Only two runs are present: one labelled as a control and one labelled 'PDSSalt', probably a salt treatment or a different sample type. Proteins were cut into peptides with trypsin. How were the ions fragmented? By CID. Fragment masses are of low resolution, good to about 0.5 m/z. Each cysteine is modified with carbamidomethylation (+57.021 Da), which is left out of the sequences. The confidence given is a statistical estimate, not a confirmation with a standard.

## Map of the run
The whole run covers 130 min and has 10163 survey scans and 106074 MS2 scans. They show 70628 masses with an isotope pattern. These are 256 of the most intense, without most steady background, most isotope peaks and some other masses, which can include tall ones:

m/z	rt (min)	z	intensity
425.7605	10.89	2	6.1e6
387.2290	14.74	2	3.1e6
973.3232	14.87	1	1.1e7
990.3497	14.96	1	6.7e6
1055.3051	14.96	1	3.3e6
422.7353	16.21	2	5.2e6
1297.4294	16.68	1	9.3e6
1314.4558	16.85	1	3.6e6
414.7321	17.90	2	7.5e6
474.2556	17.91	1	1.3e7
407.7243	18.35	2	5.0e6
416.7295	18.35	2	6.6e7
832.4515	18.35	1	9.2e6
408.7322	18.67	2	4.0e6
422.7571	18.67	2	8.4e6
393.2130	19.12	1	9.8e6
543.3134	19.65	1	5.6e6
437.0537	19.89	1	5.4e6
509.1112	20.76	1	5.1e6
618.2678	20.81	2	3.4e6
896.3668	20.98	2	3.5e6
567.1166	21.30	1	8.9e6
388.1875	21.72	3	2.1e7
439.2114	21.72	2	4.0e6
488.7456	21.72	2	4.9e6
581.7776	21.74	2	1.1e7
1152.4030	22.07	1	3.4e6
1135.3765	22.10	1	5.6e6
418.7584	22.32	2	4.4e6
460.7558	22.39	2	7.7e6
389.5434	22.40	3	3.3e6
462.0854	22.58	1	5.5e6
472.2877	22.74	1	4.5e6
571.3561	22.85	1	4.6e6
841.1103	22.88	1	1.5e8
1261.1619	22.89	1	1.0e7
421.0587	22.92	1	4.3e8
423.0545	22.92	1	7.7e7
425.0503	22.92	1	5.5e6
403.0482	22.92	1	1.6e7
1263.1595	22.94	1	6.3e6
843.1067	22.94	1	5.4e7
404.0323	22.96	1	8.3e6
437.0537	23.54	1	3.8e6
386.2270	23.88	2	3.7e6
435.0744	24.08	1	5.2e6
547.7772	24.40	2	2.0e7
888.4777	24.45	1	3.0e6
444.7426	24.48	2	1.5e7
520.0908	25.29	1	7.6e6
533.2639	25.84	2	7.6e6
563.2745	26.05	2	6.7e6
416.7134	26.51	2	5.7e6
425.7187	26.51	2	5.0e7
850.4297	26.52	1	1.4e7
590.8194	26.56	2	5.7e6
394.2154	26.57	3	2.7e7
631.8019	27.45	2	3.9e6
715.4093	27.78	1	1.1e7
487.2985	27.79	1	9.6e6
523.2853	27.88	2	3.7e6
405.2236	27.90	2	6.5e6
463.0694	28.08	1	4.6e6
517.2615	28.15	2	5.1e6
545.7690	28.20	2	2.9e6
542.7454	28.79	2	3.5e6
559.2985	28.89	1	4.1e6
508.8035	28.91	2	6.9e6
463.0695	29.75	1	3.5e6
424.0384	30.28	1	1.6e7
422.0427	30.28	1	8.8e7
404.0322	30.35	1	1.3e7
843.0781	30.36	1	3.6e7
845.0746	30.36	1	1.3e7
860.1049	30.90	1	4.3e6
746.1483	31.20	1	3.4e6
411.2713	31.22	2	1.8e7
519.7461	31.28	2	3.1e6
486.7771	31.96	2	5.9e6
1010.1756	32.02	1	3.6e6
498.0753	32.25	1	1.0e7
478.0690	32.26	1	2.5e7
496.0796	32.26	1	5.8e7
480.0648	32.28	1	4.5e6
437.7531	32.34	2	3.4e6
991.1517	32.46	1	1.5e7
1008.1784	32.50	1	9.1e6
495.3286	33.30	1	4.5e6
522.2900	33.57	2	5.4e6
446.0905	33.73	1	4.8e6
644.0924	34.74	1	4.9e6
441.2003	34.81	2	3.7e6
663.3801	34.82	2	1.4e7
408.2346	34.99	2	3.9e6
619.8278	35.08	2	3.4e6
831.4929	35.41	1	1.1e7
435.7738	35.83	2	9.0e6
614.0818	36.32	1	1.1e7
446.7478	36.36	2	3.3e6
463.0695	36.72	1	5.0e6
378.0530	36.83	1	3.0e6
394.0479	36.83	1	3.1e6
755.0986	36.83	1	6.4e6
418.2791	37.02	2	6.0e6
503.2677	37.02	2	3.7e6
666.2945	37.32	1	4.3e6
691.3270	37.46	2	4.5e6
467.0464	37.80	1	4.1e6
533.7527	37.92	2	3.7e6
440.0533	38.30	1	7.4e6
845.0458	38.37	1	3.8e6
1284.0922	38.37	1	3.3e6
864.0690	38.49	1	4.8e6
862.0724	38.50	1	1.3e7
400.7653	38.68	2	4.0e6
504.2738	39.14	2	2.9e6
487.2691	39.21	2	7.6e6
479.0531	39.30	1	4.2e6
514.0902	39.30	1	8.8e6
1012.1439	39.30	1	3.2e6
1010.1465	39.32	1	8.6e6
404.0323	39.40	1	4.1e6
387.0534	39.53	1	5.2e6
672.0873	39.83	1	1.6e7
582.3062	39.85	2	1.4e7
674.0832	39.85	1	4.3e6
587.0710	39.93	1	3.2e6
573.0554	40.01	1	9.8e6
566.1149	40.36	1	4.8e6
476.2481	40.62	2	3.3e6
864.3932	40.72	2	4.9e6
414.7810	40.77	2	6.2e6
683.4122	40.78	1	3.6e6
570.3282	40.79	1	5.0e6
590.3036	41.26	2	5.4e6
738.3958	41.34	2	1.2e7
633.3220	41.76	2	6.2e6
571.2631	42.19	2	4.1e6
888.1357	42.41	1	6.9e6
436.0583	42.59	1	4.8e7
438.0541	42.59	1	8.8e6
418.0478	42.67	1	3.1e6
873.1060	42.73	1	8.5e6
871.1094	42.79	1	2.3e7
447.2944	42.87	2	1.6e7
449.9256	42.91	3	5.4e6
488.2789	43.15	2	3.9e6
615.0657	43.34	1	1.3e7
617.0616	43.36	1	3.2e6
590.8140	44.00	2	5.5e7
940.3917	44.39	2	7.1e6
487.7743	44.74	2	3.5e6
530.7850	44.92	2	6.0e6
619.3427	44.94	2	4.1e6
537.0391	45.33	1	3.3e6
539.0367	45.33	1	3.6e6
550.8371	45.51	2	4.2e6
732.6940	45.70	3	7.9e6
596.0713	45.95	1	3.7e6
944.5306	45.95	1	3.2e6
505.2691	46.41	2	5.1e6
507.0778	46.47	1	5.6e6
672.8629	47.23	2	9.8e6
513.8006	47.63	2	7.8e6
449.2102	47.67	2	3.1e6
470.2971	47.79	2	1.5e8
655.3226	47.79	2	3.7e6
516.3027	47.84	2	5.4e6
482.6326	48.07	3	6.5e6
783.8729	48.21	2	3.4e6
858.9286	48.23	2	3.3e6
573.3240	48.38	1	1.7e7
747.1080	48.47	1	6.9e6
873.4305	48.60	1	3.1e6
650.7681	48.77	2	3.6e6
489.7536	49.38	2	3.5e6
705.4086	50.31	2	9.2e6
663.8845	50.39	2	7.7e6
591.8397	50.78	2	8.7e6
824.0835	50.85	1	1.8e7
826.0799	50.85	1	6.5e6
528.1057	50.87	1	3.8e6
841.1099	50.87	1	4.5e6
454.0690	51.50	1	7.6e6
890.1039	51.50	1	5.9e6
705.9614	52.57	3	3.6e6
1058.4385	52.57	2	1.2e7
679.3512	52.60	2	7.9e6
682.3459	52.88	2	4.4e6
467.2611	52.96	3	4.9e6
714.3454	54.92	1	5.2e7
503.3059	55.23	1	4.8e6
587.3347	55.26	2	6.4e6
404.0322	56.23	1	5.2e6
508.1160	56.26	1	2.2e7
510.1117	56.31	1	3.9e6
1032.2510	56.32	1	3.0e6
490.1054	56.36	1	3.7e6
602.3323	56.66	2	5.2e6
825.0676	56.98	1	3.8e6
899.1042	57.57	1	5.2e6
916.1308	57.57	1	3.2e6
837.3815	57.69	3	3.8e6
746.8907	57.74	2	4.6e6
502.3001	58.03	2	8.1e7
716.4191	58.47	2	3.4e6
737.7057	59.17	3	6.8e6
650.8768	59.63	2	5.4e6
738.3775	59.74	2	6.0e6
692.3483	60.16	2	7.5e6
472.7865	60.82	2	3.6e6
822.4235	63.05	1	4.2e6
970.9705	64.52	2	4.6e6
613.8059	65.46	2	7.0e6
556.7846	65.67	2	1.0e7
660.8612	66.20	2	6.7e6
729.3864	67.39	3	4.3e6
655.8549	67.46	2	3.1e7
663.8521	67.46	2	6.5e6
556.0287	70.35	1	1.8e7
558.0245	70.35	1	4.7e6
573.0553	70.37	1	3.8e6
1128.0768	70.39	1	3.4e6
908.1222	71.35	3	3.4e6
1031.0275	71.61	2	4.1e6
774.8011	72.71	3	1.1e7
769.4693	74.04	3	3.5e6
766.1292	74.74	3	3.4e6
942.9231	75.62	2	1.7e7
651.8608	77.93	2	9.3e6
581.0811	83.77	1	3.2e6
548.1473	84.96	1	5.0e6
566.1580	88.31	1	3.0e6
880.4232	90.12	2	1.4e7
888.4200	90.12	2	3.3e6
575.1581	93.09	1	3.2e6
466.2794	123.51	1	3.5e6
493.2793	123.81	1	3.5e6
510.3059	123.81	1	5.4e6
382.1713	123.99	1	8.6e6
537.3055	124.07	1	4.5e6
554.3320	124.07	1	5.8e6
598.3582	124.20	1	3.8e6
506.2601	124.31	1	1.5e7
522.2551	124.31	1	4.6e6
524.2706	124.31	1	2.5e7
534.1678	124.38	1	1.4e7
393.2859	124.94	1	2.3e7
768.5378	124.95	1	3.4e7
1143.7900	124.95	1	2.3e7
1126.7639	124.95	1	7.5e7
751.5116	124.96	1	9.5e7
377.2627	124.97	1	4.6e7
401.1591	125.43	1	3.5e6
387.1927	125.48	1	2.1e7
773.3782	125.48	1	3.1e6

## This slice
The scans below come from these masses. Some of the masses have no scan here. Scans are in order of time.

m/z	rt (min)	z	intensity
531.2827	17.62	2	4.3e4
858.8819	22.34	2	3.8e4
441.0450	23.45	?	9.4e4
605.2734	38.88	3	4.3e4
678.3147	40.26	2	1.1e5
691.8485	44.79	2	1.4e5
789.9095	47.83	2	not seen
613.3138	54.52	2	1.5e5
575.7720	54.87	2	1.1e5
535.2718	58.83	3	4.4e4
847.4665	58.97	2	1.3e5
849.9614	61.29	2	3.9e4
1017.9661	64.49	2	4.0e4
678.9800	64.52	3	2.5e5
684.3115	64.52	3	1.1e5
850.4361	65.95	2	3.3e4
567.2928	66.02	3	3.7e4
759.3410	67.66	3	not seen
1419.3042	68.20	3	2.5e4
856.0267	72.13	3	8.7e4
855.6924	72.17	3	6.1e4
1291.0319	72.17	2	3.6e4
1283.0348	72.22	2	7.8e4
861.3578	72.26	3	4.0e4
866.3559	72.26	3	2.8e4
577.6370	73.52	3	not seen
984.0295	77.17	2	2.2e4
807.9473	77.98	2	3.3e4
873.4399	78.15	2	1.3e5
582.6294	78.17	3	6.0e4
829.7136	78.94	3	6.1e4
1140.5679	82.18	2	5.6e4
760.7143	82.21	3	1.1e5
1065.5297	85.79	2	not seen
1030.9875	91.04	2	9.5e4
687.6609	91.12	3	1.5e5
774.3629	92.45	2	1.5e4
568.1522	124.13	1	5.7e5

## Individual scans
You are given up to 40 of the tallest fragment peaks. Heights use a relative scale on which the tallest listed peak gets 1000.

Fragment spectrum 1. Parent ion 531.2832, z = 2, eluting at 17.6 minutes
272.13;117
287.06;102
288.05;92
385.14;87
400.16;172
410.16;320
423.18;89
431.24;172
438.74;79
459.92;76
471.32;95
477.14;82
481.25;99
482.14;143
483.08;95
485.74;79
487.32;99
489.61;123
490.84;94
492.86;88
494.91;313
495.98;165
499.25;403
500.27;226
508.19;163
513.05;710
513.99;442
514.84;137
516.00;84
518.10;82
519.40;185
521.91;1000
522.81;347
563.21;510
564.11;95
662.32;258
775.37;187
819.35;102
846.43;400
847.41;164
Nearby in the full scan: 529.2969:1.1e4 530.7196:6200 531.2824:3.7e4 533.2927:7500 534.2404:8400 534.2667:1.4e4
Candidate sequences:
1. SQALVGASGSGK | probable, 90%
Fragment annotation: 287.06 (b3+), 400.16 (b4+), 471.32 (a5+), 481.25 (b5-H2O+), 482.14 (b5-NH3+), 499.25 (b5+), 521.91 (p-H2O++), 563.21 (y7+), 564.11 (y7+ 13C), 662.32 (y8+), 775.37 (y9+), 846.43 (y10+), 847.41 (y10+ 13C)

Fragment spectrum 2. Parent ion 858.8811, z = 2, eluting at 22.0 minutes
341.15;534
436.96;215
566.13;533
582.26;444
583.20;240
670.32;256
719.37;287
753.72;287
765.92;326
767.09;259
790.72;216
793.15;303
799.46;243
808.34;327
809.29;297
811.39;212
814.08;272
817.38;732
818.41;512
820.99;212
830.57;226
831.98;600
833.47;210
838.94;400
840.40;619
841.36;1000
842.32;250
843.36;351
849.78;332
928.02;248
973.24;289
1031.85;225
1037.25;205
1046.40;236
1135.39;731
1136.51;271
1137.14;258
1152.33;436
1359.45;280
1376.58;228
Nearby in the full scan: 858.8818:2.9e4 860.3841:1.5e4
Candidate sequences:
1. GQENNQGDGGYGQAPPK | probable, 90%
Fragment annotation: 341.15 (y3+), 817.38 (y8+), 830.57 (y16++), 843.36 (b8+), 849.78 (p-H2O++), 1046.40 (y11+), 1359.45 (b14-NH3+), 1376.58 (b14+)

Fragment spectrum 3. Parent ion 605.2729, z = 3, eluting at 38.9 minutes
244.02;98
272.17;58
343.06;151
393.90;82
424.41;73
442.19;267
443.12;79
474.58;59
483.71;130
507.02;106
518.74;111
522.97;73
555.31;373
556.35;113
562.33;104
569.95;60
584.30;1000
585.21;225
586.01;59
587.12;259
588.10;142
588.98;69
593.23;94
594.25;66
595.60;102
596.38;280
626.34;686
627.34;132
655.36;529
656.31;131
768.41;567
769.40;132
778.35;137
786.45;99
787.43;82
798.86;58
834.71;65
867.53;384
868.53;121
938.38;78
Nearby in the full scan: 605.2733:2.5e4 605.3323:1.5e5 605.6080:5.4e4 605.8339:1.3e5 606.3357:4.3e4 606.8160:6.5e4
Candidate sequences:
1. IHGVDYYGMSETNEAK | probable, 90%
Fragment annotation: 343.06 (b6++), 483.71 (y9++), 518.74 (b9++), 562.33 (y5+), 778.35 (y7+), 798.86 (b14++), 834.71 (b15++)

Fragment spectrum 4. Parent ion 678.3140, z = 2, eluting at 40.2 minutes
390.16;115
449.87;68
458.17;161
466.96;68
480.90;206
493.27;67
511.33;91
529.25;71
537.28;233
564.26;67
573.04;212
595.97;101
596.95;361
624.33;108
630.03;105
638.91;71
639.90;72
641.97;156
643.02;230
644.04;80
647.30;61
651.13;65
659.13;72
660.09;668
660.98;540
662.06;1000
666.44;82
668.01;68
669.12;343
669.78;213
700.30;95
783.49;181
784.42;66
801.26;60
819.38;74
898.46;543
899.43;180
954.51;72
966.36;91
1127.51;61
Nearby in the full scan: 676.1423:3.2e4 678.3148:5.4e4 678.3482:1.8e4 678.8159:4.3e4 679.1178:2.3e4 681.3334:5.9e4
Candidate sequences:
1. LDNDPTYFSQR | secure, 99%
Fragment annotation: 390.16 (y3+), 449.87 (y7++), 458.17 (b4+), 537.28 (y4+), 564.26 (y9++), 669.12 (p-H2O++), 700.30 (y5+), 819.38 (b7+), 898.46 (y7+), 899.43 (y7+ 13C), 966.36 (b8+), 1127.51 (y9+)

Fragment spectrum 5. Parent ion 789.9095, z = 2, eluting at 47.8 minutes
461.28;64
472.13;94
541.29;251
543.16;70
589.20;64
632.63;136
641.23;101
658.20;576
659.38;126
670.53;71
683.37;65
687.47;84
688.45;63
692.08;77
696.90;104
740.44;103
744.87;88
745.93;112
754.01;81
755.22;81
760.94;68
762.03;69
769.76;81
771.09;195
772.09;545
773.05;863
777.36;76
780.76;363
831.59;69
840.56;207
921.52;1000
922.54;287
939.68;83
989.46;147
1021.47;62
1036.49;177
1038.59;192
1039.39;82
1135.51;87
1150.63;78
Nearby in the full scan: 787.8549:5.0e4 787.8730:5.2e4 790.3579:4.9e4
Candidate sequences:
1. SVELNDPPGEGPVLR | secure, 99%
Fragment annotation: 461.28 (y9++), 541.29 (y5+), 543.16 (b5+), 632.63 (y12++), 641.23 (b6-NH3+), 658.20 (b6+), 659.38 (b6+ 13C), 670.53 (y6+), 696.90 (y13++), 755.22 (b7+), 780.76 (p-H2O++), 921.52 (y9+), 922.54 (y9+ 13C), 1021.47 (b10-NH3+), 1036.49 (y10+), 1038.59 (b10+), 1039.39 (b10+ 13C), 1150.63 (y11+)

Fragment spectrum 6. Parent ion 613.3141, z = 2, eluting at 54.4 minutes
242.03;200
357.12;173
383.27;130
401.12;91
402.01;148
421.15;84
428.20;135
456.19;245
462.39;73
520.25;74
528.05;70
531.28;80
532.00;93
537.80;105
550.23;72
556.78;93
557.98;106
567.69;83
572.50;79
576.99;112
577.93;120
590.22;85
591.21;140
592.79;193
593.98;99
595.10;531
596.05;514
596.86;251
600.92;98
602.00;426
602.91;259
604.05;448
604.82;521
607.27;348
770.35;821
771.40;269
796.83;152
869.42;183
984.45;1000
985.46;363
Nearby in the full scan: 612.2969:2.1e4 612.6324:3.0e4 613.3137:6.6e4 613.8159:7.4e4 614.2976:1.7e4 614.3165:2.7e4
Candidate sequences:
1. LQDVYGEVFR | secure, 99%
Fragment annotation: 242.03 (b2+), 357.12 (b3+), 421.15 (y3+), 428.20 (a4+), 456.19 (b4+), 550.23 (y4+), 556.78 (y9++), 590.22 (y5-NH3+), 604.05 (p-H2O++), 607.27 (y5+), 770.35 (y6+), 771.40 (y6+ 13C), 869.42 (y7+), 984.45 (y8+), 985.46 (y8+ 13C)

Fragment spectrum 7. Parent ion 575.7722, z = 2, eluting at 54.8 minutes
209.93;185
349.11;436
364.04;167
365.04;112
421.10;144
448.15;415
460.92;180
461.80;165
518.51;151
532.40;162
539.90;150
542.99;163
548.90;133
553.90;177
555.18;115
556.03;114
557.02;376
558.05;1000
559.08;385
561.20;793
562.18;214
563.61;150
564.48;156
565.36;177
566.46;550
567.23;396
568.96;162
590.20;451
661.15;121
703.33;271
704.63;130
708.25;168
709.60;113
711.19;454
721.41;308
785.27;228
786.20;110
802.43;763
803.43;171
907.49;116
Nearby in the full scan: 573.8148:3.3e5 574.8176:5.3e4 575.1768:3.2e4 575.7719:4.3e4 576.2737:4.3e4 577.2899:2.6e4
Candidate sequences:
1. ADANAFLVSDQ | probable, 90%
Fragment annotation: 349.11 (y3+), 448.15 (y4+), 561.20 (y5+), 562.18 (y5+ 13C), 566.46 (p-H2O++), 590.20 (b6+), 703.33 (b7+), 708.25 (y6+), 785.27 (b8-NH3+), 786.20 (b8-NH3+ 13C), 802.43 (b8+), 803.43 (b8+ 13C)

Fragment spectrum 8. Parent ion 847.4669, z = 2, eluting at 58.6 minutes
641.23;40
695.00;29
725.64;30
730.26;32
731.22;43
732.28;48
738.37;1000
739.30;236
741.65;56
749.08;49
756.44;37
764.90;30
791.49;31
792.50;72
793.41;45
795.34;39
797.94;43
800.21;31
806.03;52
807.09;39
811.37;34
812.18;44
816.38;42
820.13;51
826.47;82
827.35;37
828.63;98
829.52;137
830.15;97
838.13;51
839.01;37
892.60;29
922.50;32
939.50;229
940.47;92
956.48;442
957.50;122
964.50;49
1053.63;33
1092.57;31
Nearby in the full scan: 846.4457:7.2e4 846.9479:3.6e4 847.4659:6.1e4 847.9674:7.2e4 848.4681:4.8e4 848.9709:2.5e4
Candidate sequences:
1. LVQNFQLLPPPGQDK | probable, 90%
Fragment annotation: 641.23 (y6+), 730.26 (b6+), 738.37 (y7+), 739.30 (y7+ 13C), 826.47 (b7-NH3+), 827.35 (b7-NH3+ 13C), 939.50 (b8-NH3+), 940.47 (b8-NH3+ 13C), 956.48 (b8+), 957.50 (b8+ 13C), 964.50 (y9+), 1053.63 (b9+), 1092.57 (y10+)

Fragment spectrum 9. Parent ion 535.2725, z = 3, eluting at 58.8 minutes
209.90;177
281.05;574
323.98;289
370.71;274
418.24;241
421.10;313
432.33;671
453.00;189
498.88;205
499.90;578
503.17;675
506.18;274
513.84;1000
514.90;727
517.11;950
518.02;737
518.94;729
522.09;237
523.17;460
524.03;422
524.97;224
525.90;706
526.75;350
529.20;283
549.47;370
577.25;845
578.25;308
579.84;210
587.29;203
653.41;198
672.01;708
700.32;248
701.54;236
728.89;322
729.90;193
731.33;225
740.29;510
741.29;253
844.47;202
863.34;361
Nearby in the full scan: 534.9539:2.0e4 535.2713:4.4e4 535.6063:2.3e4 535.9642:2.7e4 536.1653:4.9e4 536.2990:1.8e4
Candidate sequences:
1. FLRPADYYAEMVK via the M+1 peak | secure, 99%
Fragment annotation: 370.71 (y6++), 432.33 (b7++), 506.18 (y4+), 513.84 (b8++), 529.20 (p-H2O+++), 549.47 (b9++), 577.25 (y5+), 578.25 (y5+ 13C), 672.01 (y11++), 700.32 (b6+), 740.29 (y6+), 741.29 (y6+ 13C), 863.34 (b7+)

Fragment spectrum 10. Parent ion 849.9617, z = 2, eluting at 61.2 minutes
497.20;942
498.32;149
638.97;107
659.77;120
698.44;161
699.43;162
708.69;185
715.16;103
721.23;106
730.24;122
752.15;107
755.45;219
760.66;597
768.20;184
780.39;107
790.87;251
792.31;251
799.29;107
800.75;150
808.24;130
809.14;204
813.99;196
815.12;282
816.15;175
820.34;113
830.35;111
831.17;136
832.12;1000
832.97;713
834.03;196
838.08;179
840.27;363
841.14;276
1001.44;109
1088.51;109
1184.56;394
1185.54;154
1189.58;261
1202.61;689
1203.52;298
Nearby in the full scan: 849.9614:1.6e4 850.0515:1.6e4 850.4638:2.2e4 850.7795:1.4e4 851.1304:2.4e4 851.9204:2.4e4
Candidate sequences:
1. IVALLGYDVGSNPPQR | probable, 90%
Fragment annotation: 497.20 (y4+), 498.32 (y4+ 13C), 698.44 (y6+), 708.69 (y13++), 730.24 (b7+), 755.45 (y7+), 1001.44 (b10+), 1088.51 (b11+), 1184.56 (b12-H2O+), 1185.54 (b12-H2O+ 13C), 1189.58 (y11+), 1202.61 (b12+), 1203.52 (b12+ 13C)

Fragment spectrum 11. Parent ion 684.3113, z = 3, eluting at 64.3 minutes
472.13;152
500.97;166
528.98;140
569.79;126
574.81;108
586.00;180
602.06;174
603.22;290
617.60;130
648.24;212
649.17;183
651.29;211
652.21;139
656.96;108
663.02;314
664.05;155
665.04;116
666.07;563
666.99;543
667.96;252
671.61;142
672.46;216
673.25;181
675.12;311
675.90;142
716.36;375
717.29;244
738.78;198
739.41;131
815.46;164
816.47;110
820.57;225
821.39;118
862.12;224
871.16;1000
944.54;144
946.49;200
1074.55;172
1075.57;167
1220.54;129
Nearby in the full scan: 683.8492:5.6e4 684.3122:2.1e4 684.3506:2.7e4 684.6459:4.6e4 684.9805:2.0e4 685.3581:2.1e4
Candidate sequences:
1. YM(+15.99)TYLESFGPEEHYLR | secure, 99%
Fragment annotation: 500.97 (y8++), 603.22 (b10++), 738.78 (y12++), 820.57 (y13++), 871.16 (y14++), 944.54 (y15++)

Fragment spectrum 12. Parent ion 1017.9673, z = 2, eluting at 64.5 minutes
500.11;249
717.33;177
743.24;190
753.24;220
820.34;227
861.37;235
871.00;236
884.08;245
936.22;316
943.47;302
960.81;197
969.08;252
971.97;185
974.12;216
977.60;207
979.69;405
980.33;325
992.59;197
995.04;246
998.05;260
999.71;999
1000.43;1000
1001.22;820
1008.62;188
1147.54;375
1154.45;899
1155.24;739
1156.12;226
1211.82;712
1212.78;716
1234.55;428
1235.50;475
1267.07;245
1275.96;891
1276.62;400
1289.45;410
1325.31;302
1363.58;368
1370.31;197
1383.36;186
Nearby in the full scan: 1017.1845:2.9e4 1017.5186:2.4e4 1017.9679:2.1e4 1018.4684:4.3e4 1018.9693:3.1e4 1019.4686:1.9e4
Candidate sequences:
1. YMTYLESFGPEEHYLR | secure, 99%
Fragment annotation: 717.33 (y5+), 820.34 (y13++), 871.00 (y14++), 943.47 (y7+), 1000.43 (y8+), 1147.54 (y9+), 1234.55 (y10+), 1363.58 (y11+)

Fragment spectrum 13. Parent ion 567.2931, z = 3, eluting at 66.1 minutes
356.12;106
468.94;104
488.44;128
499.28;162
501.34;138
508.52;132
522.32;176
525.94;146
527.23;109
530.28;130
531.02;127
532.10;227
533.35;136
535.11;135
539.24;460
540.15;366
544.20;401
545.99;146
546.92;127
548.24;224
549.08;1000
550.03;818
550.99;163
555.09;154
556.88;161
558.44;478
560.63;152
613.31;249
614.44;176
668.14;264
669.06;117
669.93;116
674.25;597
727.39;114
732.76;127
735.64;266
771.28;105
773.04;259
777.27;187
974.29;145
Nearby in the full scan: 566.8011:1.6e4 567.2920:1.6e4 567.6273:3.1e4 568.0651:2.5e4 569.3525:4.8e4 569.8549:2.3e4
Candidate sequences:
1. SAVNTAEDWLNPAAIK | probable, 90%
Fragment annotation: 499.28 (y5+), 527.23 (b6-NH3+), 544.20 (b6+ or b10++), 613.31 (y6+), 771.28 (y14++ or b8-NH3+), 777.27 (b15++), 974.29 (b9+)

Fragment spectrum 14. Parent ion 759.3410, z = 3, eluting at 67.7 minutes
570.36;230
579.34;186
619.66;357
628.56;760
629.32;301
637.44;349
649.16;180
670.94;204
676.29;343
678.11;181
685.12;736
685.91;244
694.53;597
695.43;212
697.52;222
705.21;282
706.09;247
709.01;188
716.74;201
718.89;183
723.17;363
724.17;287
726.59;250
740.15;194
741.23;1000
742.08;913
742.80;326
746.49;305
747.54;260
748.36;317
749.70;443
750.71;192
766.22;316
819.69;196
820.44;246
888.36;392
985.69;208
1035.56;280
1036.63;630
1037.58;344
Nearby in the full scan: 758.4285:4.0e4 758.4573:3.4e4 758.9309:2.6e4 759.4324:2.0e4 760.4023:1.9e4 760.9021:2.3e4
Candidate sequences:
1. FKEPDAAEPFYDVEMEAMR via the M+1 peak | outside chance, 35%
Fragment annotation: 637.44 (y5+), 694.53 (y11++), 766.22 (y6+), 819.69 (b14++), 888.36 (b8+), 985.69 (b17++)

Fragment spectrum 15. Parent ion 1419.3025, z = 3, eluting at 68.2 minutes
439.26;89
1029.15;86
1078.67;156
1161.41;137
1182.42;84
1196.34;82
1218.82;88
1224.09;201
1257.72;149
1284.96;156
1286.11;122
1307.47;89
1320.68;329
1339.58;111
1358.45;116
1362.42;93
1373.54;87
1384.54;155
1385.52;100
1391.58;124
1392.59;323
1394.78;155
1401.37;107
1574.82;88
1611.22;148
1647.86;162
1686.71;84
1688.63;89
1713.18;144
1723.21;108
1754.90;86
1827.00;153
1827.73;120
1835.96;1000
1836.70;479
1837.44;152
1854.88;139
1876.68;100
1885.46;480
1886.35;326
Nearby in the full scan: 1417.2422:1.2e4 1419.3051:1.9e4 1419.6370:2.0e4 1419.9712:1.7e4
Candidate sequences:
1. VLSSVVPETSTTDVAEAPAADDDDDSDVDLFGEETEEEKK via the M+1 peak | uncertain, 60%
Fragment annotation: 1078.67 (b22++ or y9+), 1284.96 (y23++), 1320.68 (y24++), 1392.59 (b28-H2O++), 1686.71 (b17+), 1723.21 (y32++), 1754.90 (y15+), 1827.00 (y34-H2O++ or a19+), 1835.96 (y34++), 1854.88 (b19+), 1885.46 (y35++)

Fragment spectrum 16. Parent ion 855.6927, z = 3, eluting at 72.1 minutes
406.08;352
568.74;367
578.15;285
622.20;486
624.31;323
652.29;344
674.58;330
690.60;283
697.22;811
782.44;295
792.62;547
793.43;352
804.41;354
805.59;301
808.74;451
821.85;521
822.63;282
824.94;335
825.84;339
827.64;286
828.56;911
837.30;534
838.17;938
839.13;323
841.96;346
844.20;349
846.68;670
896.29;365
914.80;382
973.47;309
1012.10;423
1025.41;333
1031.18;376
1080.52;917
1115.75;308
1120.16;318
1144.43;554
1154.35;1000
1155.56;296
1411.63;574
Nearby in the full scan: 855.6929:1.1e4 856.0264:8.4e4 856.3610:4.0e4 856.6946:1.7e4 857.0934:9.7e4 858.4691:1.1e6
Candidate sequences:
1. IMDDFDTSGNDTVEEDEFVAGMK | probable, 90%
Fragment annotation: 406.08 (y4+), 578.15 (y10++), 622.20 (b5+), 652.29 (y6+), 697.22 (b13-H2O++), 792.62 (y14++), 838.17 (b7+), 839.13 (b7+ 13C), 896.29 (y8+), 914.80 (y17++), 1025.41 (y9+), 1031.18 (b18++), 1080.52 (b19++), 1115.75 (b20++), 1144.43 (b21++), 1154.35 (y10+)

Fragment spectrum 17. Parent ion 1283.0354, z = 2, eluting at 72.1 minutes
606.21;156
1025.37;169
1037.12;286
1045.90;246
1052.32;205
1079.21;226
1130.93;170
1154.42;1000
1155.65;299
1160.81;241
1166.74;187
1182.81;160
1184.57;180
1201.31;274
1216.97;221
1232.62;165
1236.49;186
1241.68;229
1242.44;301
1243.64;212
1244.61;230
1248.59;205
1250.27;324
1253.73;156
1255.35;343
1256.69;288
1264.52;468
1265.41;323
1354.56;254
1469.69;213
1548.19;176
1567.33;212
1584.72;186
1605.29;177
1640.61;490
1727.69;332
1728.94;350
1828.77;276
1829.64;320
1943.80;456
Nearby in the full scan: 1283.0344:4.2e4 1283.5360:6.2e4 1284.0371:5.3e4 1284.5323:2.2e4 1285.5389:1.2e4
Candidate sequences:
1. IMDDFDTSGNDTVEEDEFVAGMK | secure, 99%
Fragment annotation: 1025.37 (y9+), 1037.12 (y19-H2O++), 1045.90 (y19++), 1079.21 (b10-NH3+), 1154.42 (y10+), 1160.81 (y21++), 1236.49 (y11-NH3+), 1354.56 (y12+), 1469.69 (y13+), 1640.61 (y15+), 1727.69 (y16+), 1828.77 (y17+), 1829.64 (y17+ 13C), 1943.80 (y18+)

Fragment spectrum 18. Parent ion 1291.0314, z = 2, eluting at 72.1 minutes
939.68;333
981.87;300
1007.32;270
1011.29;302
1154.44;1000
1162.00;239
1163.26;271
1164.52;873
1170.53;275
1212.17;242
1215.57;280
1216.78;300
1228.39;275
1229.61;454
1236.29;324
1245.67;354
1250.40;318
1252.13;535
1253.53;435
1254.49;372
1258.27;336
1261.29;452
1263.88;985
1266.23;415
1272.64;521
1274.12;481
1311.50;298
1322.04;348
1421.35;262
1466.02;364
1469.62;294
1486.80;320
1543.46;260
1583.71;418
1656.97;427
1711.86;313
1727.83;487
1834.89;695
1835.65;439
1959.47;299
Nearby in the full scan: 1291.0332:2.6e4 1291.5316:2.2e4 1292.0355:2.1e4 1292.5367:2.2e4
Relative to scan 17, the neutral mass is about 15.99 Da heavier. The peaks in common include that scan's y10+, y13+ and y16+.
Candidate sequences:
1. IM(+15.99)DDFDTSGNDTVEEDEFVAGMK | uncertain, 60%
Fragment annotation: 1007.32 (y9-H2O+), 1154.44 (y10+), 1253.53 (y11+), 1254.49 (y11+ 13C), 1311.50 (b12-NH3+), 1469.62 (y13+), 1583.71 (y14+), 1727.83 (y16+)

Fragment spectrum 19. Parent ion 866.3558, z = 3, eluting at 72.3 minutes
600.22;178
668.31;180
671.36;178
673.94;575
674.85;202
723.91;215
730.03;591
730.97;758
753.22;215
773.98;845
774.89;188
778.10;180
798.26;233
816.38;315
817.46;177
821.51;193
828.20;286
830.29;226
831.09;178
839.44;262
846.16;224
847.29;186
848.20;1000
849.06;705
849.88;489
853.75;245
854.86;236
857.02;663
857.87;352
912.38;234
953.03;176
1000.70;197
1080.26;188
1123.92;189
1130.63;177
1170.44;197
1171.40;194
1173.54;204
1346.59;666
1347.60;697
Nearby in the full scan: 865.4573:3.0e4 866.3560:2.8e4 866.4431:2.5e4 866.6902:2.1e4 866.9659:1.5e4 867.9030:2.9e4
Candidate sequences:
1. IM(+15.99)DDFDTSGNDTVEEDEFVAGM(+15.99)K | uncertain, 60%
Fragment annotation: 668.31 (y6+), 753.22 (b6+), 912.38 (y8+), 1123.92 (b20++), 1170.44 (y10+)

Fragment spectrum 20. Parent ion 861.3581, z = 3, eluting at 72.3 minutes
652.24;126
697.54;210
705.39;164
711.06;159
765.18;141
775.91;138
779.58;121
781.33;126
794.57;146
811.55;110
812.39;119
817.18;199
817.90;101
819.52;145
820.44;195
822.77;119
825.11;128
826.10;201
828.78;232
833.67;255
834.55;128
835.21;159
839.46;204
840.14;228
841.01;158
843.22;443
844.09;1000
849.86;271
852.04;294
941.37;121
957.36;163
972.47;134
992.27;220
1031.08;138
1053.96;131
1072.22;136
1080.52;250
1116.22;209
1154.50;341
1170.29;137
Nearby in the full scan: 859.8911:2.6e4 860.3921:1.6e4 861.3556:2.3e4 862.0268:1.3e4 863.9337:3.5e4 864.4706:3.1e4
Candidate sequences:
1. IMDDFDTSGNDTVEEDEFVAGM(+15.99)K via the M+1 peak | outside chance, 35%
2. IM(+15.99)DDFDTSGNDTVEEDEFVAGMK via the M+1 peak | outside chance, 25%
The peaks do not settle the modification site.
Fragment annotation for the first candidate: 828.78 (y15++), 957.36 (b17++), 1031.08 (b18++), 1053.96 (y19++), 1080.52 (b19++), 1116.22 (b20++)

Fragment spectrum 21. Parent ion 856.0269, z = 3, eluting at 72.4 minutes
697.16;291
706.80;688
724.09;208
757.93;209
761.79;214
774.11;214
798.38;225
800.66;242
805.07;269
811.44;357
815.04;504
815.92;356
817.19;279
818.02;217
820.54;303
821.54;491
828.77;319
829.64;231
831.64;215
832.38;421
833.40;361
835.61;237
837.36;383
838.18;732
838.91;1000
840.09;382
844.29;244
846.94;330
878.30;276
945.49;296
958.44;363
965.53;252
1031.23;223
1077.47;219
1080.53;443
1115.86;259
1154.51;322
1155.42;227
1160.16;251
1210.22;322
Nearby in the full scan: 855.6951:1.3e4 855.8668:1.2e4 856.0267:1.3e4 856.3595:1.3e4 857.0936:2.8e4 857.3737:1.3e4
Candidate sequences:
1. IMDDFDTSGNDTVEEDEFVAGMK via the M+1 peak | uncertain, 60%
Fragment annotation: 761.79 (b14-H2O++), 835.61 (b15++), 838.18 (b7+), 1031.23 (b18++), 1080.53 (b19++), 1115.86 (b20++), 1154.51 (y10+), 1155.42 (y10+ 13C), 1210.22 (b22++)

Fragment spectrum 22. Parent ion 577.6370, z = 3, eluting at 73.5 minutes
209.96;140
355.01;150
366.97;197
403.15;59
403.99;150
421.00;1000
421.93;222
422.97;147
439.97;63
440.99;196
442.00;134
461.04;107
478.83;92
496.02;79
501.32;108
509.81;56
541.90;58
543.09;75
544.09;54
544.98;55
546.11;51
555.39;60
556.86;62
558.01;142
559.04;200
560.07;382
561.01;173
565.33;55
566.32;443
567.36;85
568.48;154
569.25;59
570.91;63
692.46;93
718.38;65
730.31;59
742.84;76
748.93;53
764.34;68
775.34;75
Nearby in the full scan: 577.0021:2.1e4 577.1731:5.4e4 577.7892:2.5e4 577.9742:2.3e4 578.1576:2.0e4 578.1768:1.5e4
Candidate sequences:
1. AYLPVGELLGGEEIDR | probable, 90%
Fragment annotation: 403.15 (y3+), 478.83 (b9++), 501.32 (y9++), 692.46 (y13++), 718.38 (y6+), 730.31 (b7+), 748.93 (y14++), 775.34 (y7+)

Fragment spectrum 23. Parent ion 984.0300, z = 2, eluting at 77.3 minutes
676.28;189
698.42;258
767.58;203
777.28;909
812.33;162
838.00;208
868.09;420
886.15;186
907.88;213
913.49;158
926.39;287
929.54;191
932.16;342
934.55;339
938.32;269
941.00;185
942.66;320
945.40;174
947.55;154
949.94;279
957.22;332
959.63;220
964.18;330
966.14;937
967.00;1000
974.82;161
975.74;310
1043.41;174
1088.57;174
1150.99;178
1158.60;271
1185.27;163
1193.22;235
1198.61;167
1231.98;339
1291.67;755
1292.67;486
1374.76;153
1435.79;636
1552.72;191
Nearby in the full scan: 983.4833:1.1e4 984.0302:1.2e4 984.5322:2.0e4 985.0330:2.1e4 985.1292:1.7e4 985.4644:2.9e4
Candidate sequences:
1. FADVVGSPYYVAPEVLLK | probable, 90%
Fragment annotation: 676.28 (b7+), 698.42 (y6+), 974.82 (p-H2O++), 1198.61 (b11+), 1291.67 (y11+), 1292.67 (y11+ 13C), 1435.79 (y13+)

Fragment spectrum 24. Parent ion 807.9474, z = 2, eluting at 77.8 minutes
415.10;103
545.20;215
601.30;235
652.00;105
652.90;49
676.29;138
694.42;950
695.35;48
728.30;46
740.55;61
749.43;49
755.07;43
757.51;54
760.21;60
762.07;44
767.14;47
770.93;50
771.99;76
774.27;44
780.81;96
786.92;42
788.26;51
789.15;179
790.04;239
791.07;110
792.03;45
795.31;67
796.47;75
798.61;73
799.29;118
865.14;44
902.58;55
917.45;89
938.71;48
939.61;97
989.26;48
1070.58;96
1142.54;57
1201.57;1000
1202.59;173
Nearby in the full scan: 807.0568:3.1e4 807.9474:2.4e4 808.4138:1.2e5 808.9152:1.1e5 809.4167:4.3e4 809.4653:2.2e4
Candidate sequences:
1. LTGILSLGALMPGESR | probable, 90%
Fragment annotation: 545.20 (y5+), 676.29 (y6+), 917.45 (y9+), 939.61 (b10+), 1070.58 (b11+)

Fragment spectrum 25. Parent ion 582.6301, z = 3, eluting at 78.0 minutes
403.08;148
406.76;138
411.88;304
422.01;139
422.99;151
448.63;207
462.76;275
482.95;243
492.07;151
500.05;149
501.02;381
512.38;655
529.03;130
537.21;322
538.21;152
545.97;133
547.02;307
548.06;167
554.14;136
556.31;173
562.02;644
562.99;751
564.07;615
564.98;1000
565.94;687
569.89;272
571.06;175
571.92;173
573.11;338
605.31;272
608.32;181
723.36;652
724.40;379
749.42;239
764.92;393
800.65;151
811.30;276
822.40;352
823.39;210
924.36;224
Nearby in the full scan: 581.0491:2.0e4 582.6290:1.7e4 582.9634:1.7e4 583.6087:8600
Candidate sequences:
1. FTSAFQEIVDAYGVAK | secure, 99%
Fragment annotation: 411.88 (y8++), 462.76 (b8++), 512.38 (b9++), 537.21 (y5+), 538.21 (y5+ 13C), 554.14 (b5+), 569.89 (b10++), 605.31 (b11++), 608.32 (y6+), 723.36 (y7+), 724.40 (y7+ 13C), 749.42 (y14++), 764.92 (b14++), 811.30 (b7+), 822.40 (y8+), 823.39 (y8+ 13C), 924.36 (b8+)

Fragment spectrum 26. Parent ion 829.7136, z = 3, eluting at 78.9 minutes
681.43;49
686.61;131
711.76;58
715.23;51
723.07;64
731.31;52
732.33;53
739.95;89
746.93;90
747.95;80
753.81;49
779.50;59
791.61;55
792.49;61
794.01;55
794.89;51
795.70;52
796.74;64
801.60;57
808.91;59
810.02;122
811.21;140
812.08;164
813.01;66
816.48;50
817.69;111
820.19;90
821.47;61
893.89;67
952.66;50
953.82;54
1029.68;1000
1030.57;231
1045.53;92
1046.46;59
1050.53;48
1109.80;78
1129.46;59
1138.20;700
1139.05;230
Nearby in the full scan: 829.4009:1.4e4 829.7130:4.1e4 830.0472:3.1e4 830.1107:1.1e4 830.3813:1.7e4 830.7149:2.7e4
Candidate sequences:
1. IVGCPGDEGEDEHDVVWFWLK | probable, 90%
Fragment annotation: 746.93 (b14-H2O++), 779.50 (y5+), 952.66 (y15++), 1029.68 (y17++), 1129.46 (b11+), 1138.20 (y19++)

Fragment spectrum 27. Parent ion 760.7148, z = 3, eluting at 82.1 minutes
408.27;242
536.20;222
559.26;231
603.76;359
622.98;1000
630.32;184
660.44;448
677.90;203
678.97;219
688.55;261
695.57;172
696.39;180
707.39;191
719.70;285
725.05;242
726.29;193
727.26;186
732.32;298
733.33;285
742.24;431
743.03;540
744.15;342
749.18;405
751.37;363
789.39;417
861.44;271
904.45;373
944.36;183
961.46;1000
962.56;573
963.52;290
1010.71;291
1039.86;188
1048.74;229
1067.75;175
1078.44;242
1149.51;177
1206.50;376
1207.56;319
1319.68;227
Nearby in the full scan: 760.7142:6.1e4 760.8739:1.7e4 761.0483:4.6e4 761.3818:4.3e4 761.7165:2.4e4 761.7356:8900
Candidate sequences:
1. IAFGAVFDAADAGLGDGPVQFNK | secure, 99%
Fragment annotation: 408.27 (y3+), 536.20 (y4+), 559.26 (b6+), 603.76 (b13++), 660.44 (b14++), 732.32 (y6+), 789.39 (y7+), 861.44 (y17++), 904.45 (y8+), 944.36 (y9-NH3+), 961.46 (y9+), 962.56 (y9+ 13C), 1010.71 (b21++), 1048.74 (y21++), 1067.75 (b22++), 1078.44 (b11+), 1149.51 (b12+), 1206.50 (b13+), 1207.56 (b13+ 13C), 1319.68 (b14+)

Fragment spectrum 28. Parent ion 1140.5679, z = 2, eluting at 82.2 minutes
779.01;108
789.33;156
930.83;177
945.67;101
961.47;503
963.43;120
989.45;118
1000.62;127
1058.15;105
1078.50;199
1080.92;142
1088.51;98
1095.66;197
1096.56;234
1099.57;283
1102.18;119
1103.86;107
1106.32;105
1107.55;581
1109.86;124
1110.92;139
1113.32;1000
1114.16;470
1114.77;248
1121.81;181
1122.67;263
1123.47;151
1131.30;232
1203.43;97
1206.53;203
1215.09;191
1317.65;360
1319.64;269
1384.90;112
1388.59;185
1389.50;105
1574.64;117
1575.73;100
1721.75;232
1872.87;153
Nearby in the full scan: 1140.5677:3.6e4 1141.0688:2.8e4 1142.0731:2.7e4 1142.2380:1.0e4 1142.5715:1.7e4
The same neutral mass as scan 27, at another charge and at about the same time. Recurring here: scan 27's b11+, b13+, b14+, y7+ and y9+.
Candidate sequences:
1. IAFGAVFDAADAGLGDGPVQFNK | probable, 90%
Fragment annotation: 779.01 (y16-H2O++), 789.33 (y7+), 961.47 (y9+), 963.43 (b10+), 1078.50 (b11+), 1206.53 (b13+), 1317.65 (y13+), 1319.64 (b14+), 1388.59 (y14+), 1389.50 (y14+ 13C), 1574.64 (y16+), 1575.73 (y16+ 13C), 1721.75 (y17+), 1872.87 (b20+)

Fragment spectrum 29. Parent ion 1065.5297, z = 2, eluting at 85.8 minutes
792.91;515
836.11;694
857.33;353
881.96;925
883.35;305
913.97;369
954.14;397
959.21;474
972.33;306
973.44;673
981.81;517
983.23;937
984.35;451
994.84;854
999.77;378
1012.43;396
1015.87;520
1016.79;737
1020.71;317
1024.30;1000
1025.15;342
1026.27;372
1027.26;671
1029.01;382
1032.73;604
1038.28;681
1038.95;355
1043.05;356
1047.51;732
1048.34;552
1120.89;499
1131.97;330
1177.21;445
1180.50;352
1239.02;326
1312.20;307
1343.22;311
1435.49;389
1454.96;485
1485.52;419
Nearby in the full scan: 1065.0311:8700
Candidate sequences:
1. VDFYEINEAFSAVALANQK via the M+1 peak | outside chance, 25%
2. ALNEQPNTITGSNNTVRSGR via the M+1 peak | outside chance, 10%
Another sequence also explains some of the peaks.
Fragment annotation for the first candidate: no assignments

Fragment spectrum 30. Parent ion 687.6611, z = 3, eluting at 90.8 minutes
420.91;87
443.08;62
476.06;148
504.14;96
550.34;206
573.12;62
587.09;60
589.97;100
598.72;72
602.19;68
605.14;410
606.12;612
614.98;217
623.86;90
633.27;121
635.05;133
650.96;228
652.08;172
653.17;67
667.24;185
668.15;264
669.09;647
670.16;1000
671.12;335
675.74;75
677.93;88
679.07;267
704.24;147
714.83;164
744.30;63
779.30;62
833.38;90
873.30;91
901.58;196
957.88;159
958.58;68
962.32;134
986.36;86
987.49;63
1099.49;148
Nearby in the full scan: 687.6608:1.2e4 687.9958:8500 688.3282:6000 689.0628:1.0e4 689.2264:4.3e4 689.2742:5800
Candidate sequences:
1. LGCGQVEELIEEAEDELK | secure, 99%
Fragment annotation: 504.14 (y4+), 550.34 (b10++), 614.98 (b11++), 633.27 (y5+), 670.16 (b12-H2O++), 704.24 (y6+), 714.83 (b13++ or y12-H2O++), 744.30 (b7+), 779.30 (b14++), 833.38 (y7+), 873.30 (b8+), 901.58 (b16++), 957.88 (b17++), 962.32 (y8+), 986.36 (b9+), 987.49 (b9+ 13C), 1099.49 (b10+)

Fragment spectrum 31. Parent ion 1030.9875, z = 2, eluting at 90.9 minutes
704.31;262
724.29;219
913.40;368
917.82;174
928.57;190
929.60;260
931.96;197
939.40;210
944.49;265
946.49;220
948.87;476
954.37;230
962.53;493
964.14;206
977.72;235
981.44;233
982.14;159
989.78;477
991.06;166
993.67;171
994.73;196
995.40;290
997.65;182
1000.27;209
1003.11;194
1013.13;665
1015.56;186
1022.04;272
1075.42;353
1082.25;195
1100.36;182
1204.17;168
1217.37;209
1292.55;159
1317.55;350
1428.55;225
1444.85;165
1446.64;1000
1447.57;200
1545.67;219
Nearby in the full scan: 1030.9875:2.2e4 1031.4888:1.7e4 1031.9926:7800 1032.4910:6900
Candidate sequences:
1. LGCGQVEELIEEAEDELK | probable, 90%
Fragment annotation: 704.31 (y6+), 962.53 (y8+), 1022.04 (p-H2O++), 1075.42 (y9+), 1317.55 (y11+), 1428.55 (b13+), 1446.64 (y12+), 1447.57 (y12+ 13C), 1545.67 (y13+)

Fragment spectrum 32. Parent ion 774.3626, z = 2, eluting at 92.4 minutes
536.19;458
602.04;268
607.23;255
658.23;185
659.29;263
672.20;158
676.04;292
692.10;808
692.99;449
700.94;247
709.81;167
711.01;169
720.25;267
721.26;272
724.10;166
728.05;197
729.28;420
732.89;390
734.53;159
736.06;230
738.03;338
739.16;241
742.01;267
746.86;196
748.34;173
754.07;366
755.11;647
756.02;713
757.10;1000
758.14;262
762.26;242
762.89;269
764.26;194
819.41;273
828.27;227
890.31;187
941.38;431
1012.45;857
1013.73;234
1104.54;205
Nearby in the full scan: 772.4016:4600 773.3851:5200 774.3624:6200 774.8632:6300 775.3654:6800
Candidate sequences:
1. (+42.01)-ANIDMAAVLADMDR | probable, 90%
Fragment annotation: 536.19 (y4+), 607.23 (y5+), 658.23 (b6+), 720.25 (y6+), 729.28 (b7+), 819.41 (y7+), 828.27 (b8+), 890.31 (y8+), 941.38 (b9+), 1012.45 (b10+)

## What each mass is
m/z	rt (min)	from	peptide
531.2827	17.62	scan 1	SQALVGASGSGK
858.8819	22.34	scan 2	GQENNQGDGGYGQAPPK
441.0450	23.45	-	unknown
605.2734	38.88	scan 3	IHGVDYYGMSETNEAK
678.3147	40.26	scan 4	LDNDPTYFSQR
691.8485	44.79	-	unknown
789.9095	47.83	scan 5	SVELNDPPGEGPVLR
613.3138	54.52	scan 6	LQDVYGEVFR
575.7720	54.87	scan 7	ADANAFLVSDQ
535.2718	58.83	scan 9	FLRPADYYAEMVK via the M+1 peak
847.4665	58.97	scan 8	LVQNFQLLPPPGQDK
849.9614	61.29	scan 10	IVALLGYDVGSNPPQR
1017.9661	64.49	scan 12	YMTYLESFGPEEHYLR
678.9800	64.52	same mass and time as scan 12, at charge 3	YMTYLESFGPEEHYLR
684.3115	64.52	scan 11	YM(+15.99)TYLESFGPEEHYLR
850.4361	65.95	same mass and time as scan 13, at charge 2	SAVNTAEDWLNPAAIK
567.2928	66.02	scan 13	SAVNTAEDWLNPAAIK
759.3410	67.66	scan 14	FKEPDAAEPFYDVEMEAMR via the M+1 peak (only a guess)
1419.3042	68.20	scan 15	VLSSVVPETSTTDVAEAPAADDDDDSDVDLFGEETEEEKK via the M+1 peak (uncertain)
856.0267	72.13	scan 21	IMDDFDTSGNDTVEEDEFVAGMK via the M+1 peak (uncertain)
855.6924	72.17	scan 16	IMDDFDTSGNDTVEEDEFVAGMK
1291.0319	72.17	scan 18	IM(+15.99)DDFDTSGNDTVEEDEFVAGMK (uncertain)
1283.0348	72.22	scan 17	IMDDFDTSGNDTVEEDEFVAGMK
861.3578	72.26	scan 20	IMDDFDTSGNDTVEEDEFVAGM(+15.99)K via the M+1 peak (only a guess)
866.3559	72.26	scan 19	IM(+15.99)DDFDTSGNDTVEEDEFVAGM(+15.99)K (uncertain)
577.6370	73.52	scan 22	AYLPVGELLGGEEIDR
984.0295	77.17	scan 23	FADVVGSPYYVAPEVLLK
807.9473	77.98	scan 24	LTGILSLGALMPGESR
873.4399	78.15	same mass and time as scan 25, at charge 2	FTSAFQEIVDAYGVAK
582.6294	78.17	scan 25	FTSAFQEIVDAYGVAK
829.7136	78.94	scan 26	IVGCPGDEGEDEHDVVWFWLK
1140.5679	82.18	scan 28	IAFGAVFDAADAGLGDGPVQFNK
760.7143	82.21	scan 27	IAFGAVFDAADAGLGDGPVQFNK
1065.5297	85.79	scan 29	VDFYEINEAFSAVALANQK via the M+1 peak (only a guess)
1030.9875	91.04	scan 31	LGCGQVEELIEEAEDELK
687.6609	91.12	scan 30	LGCGQVEELIEEAEDELK
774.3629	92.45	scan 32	(+42.01)-ANIDMAAVLADMDR
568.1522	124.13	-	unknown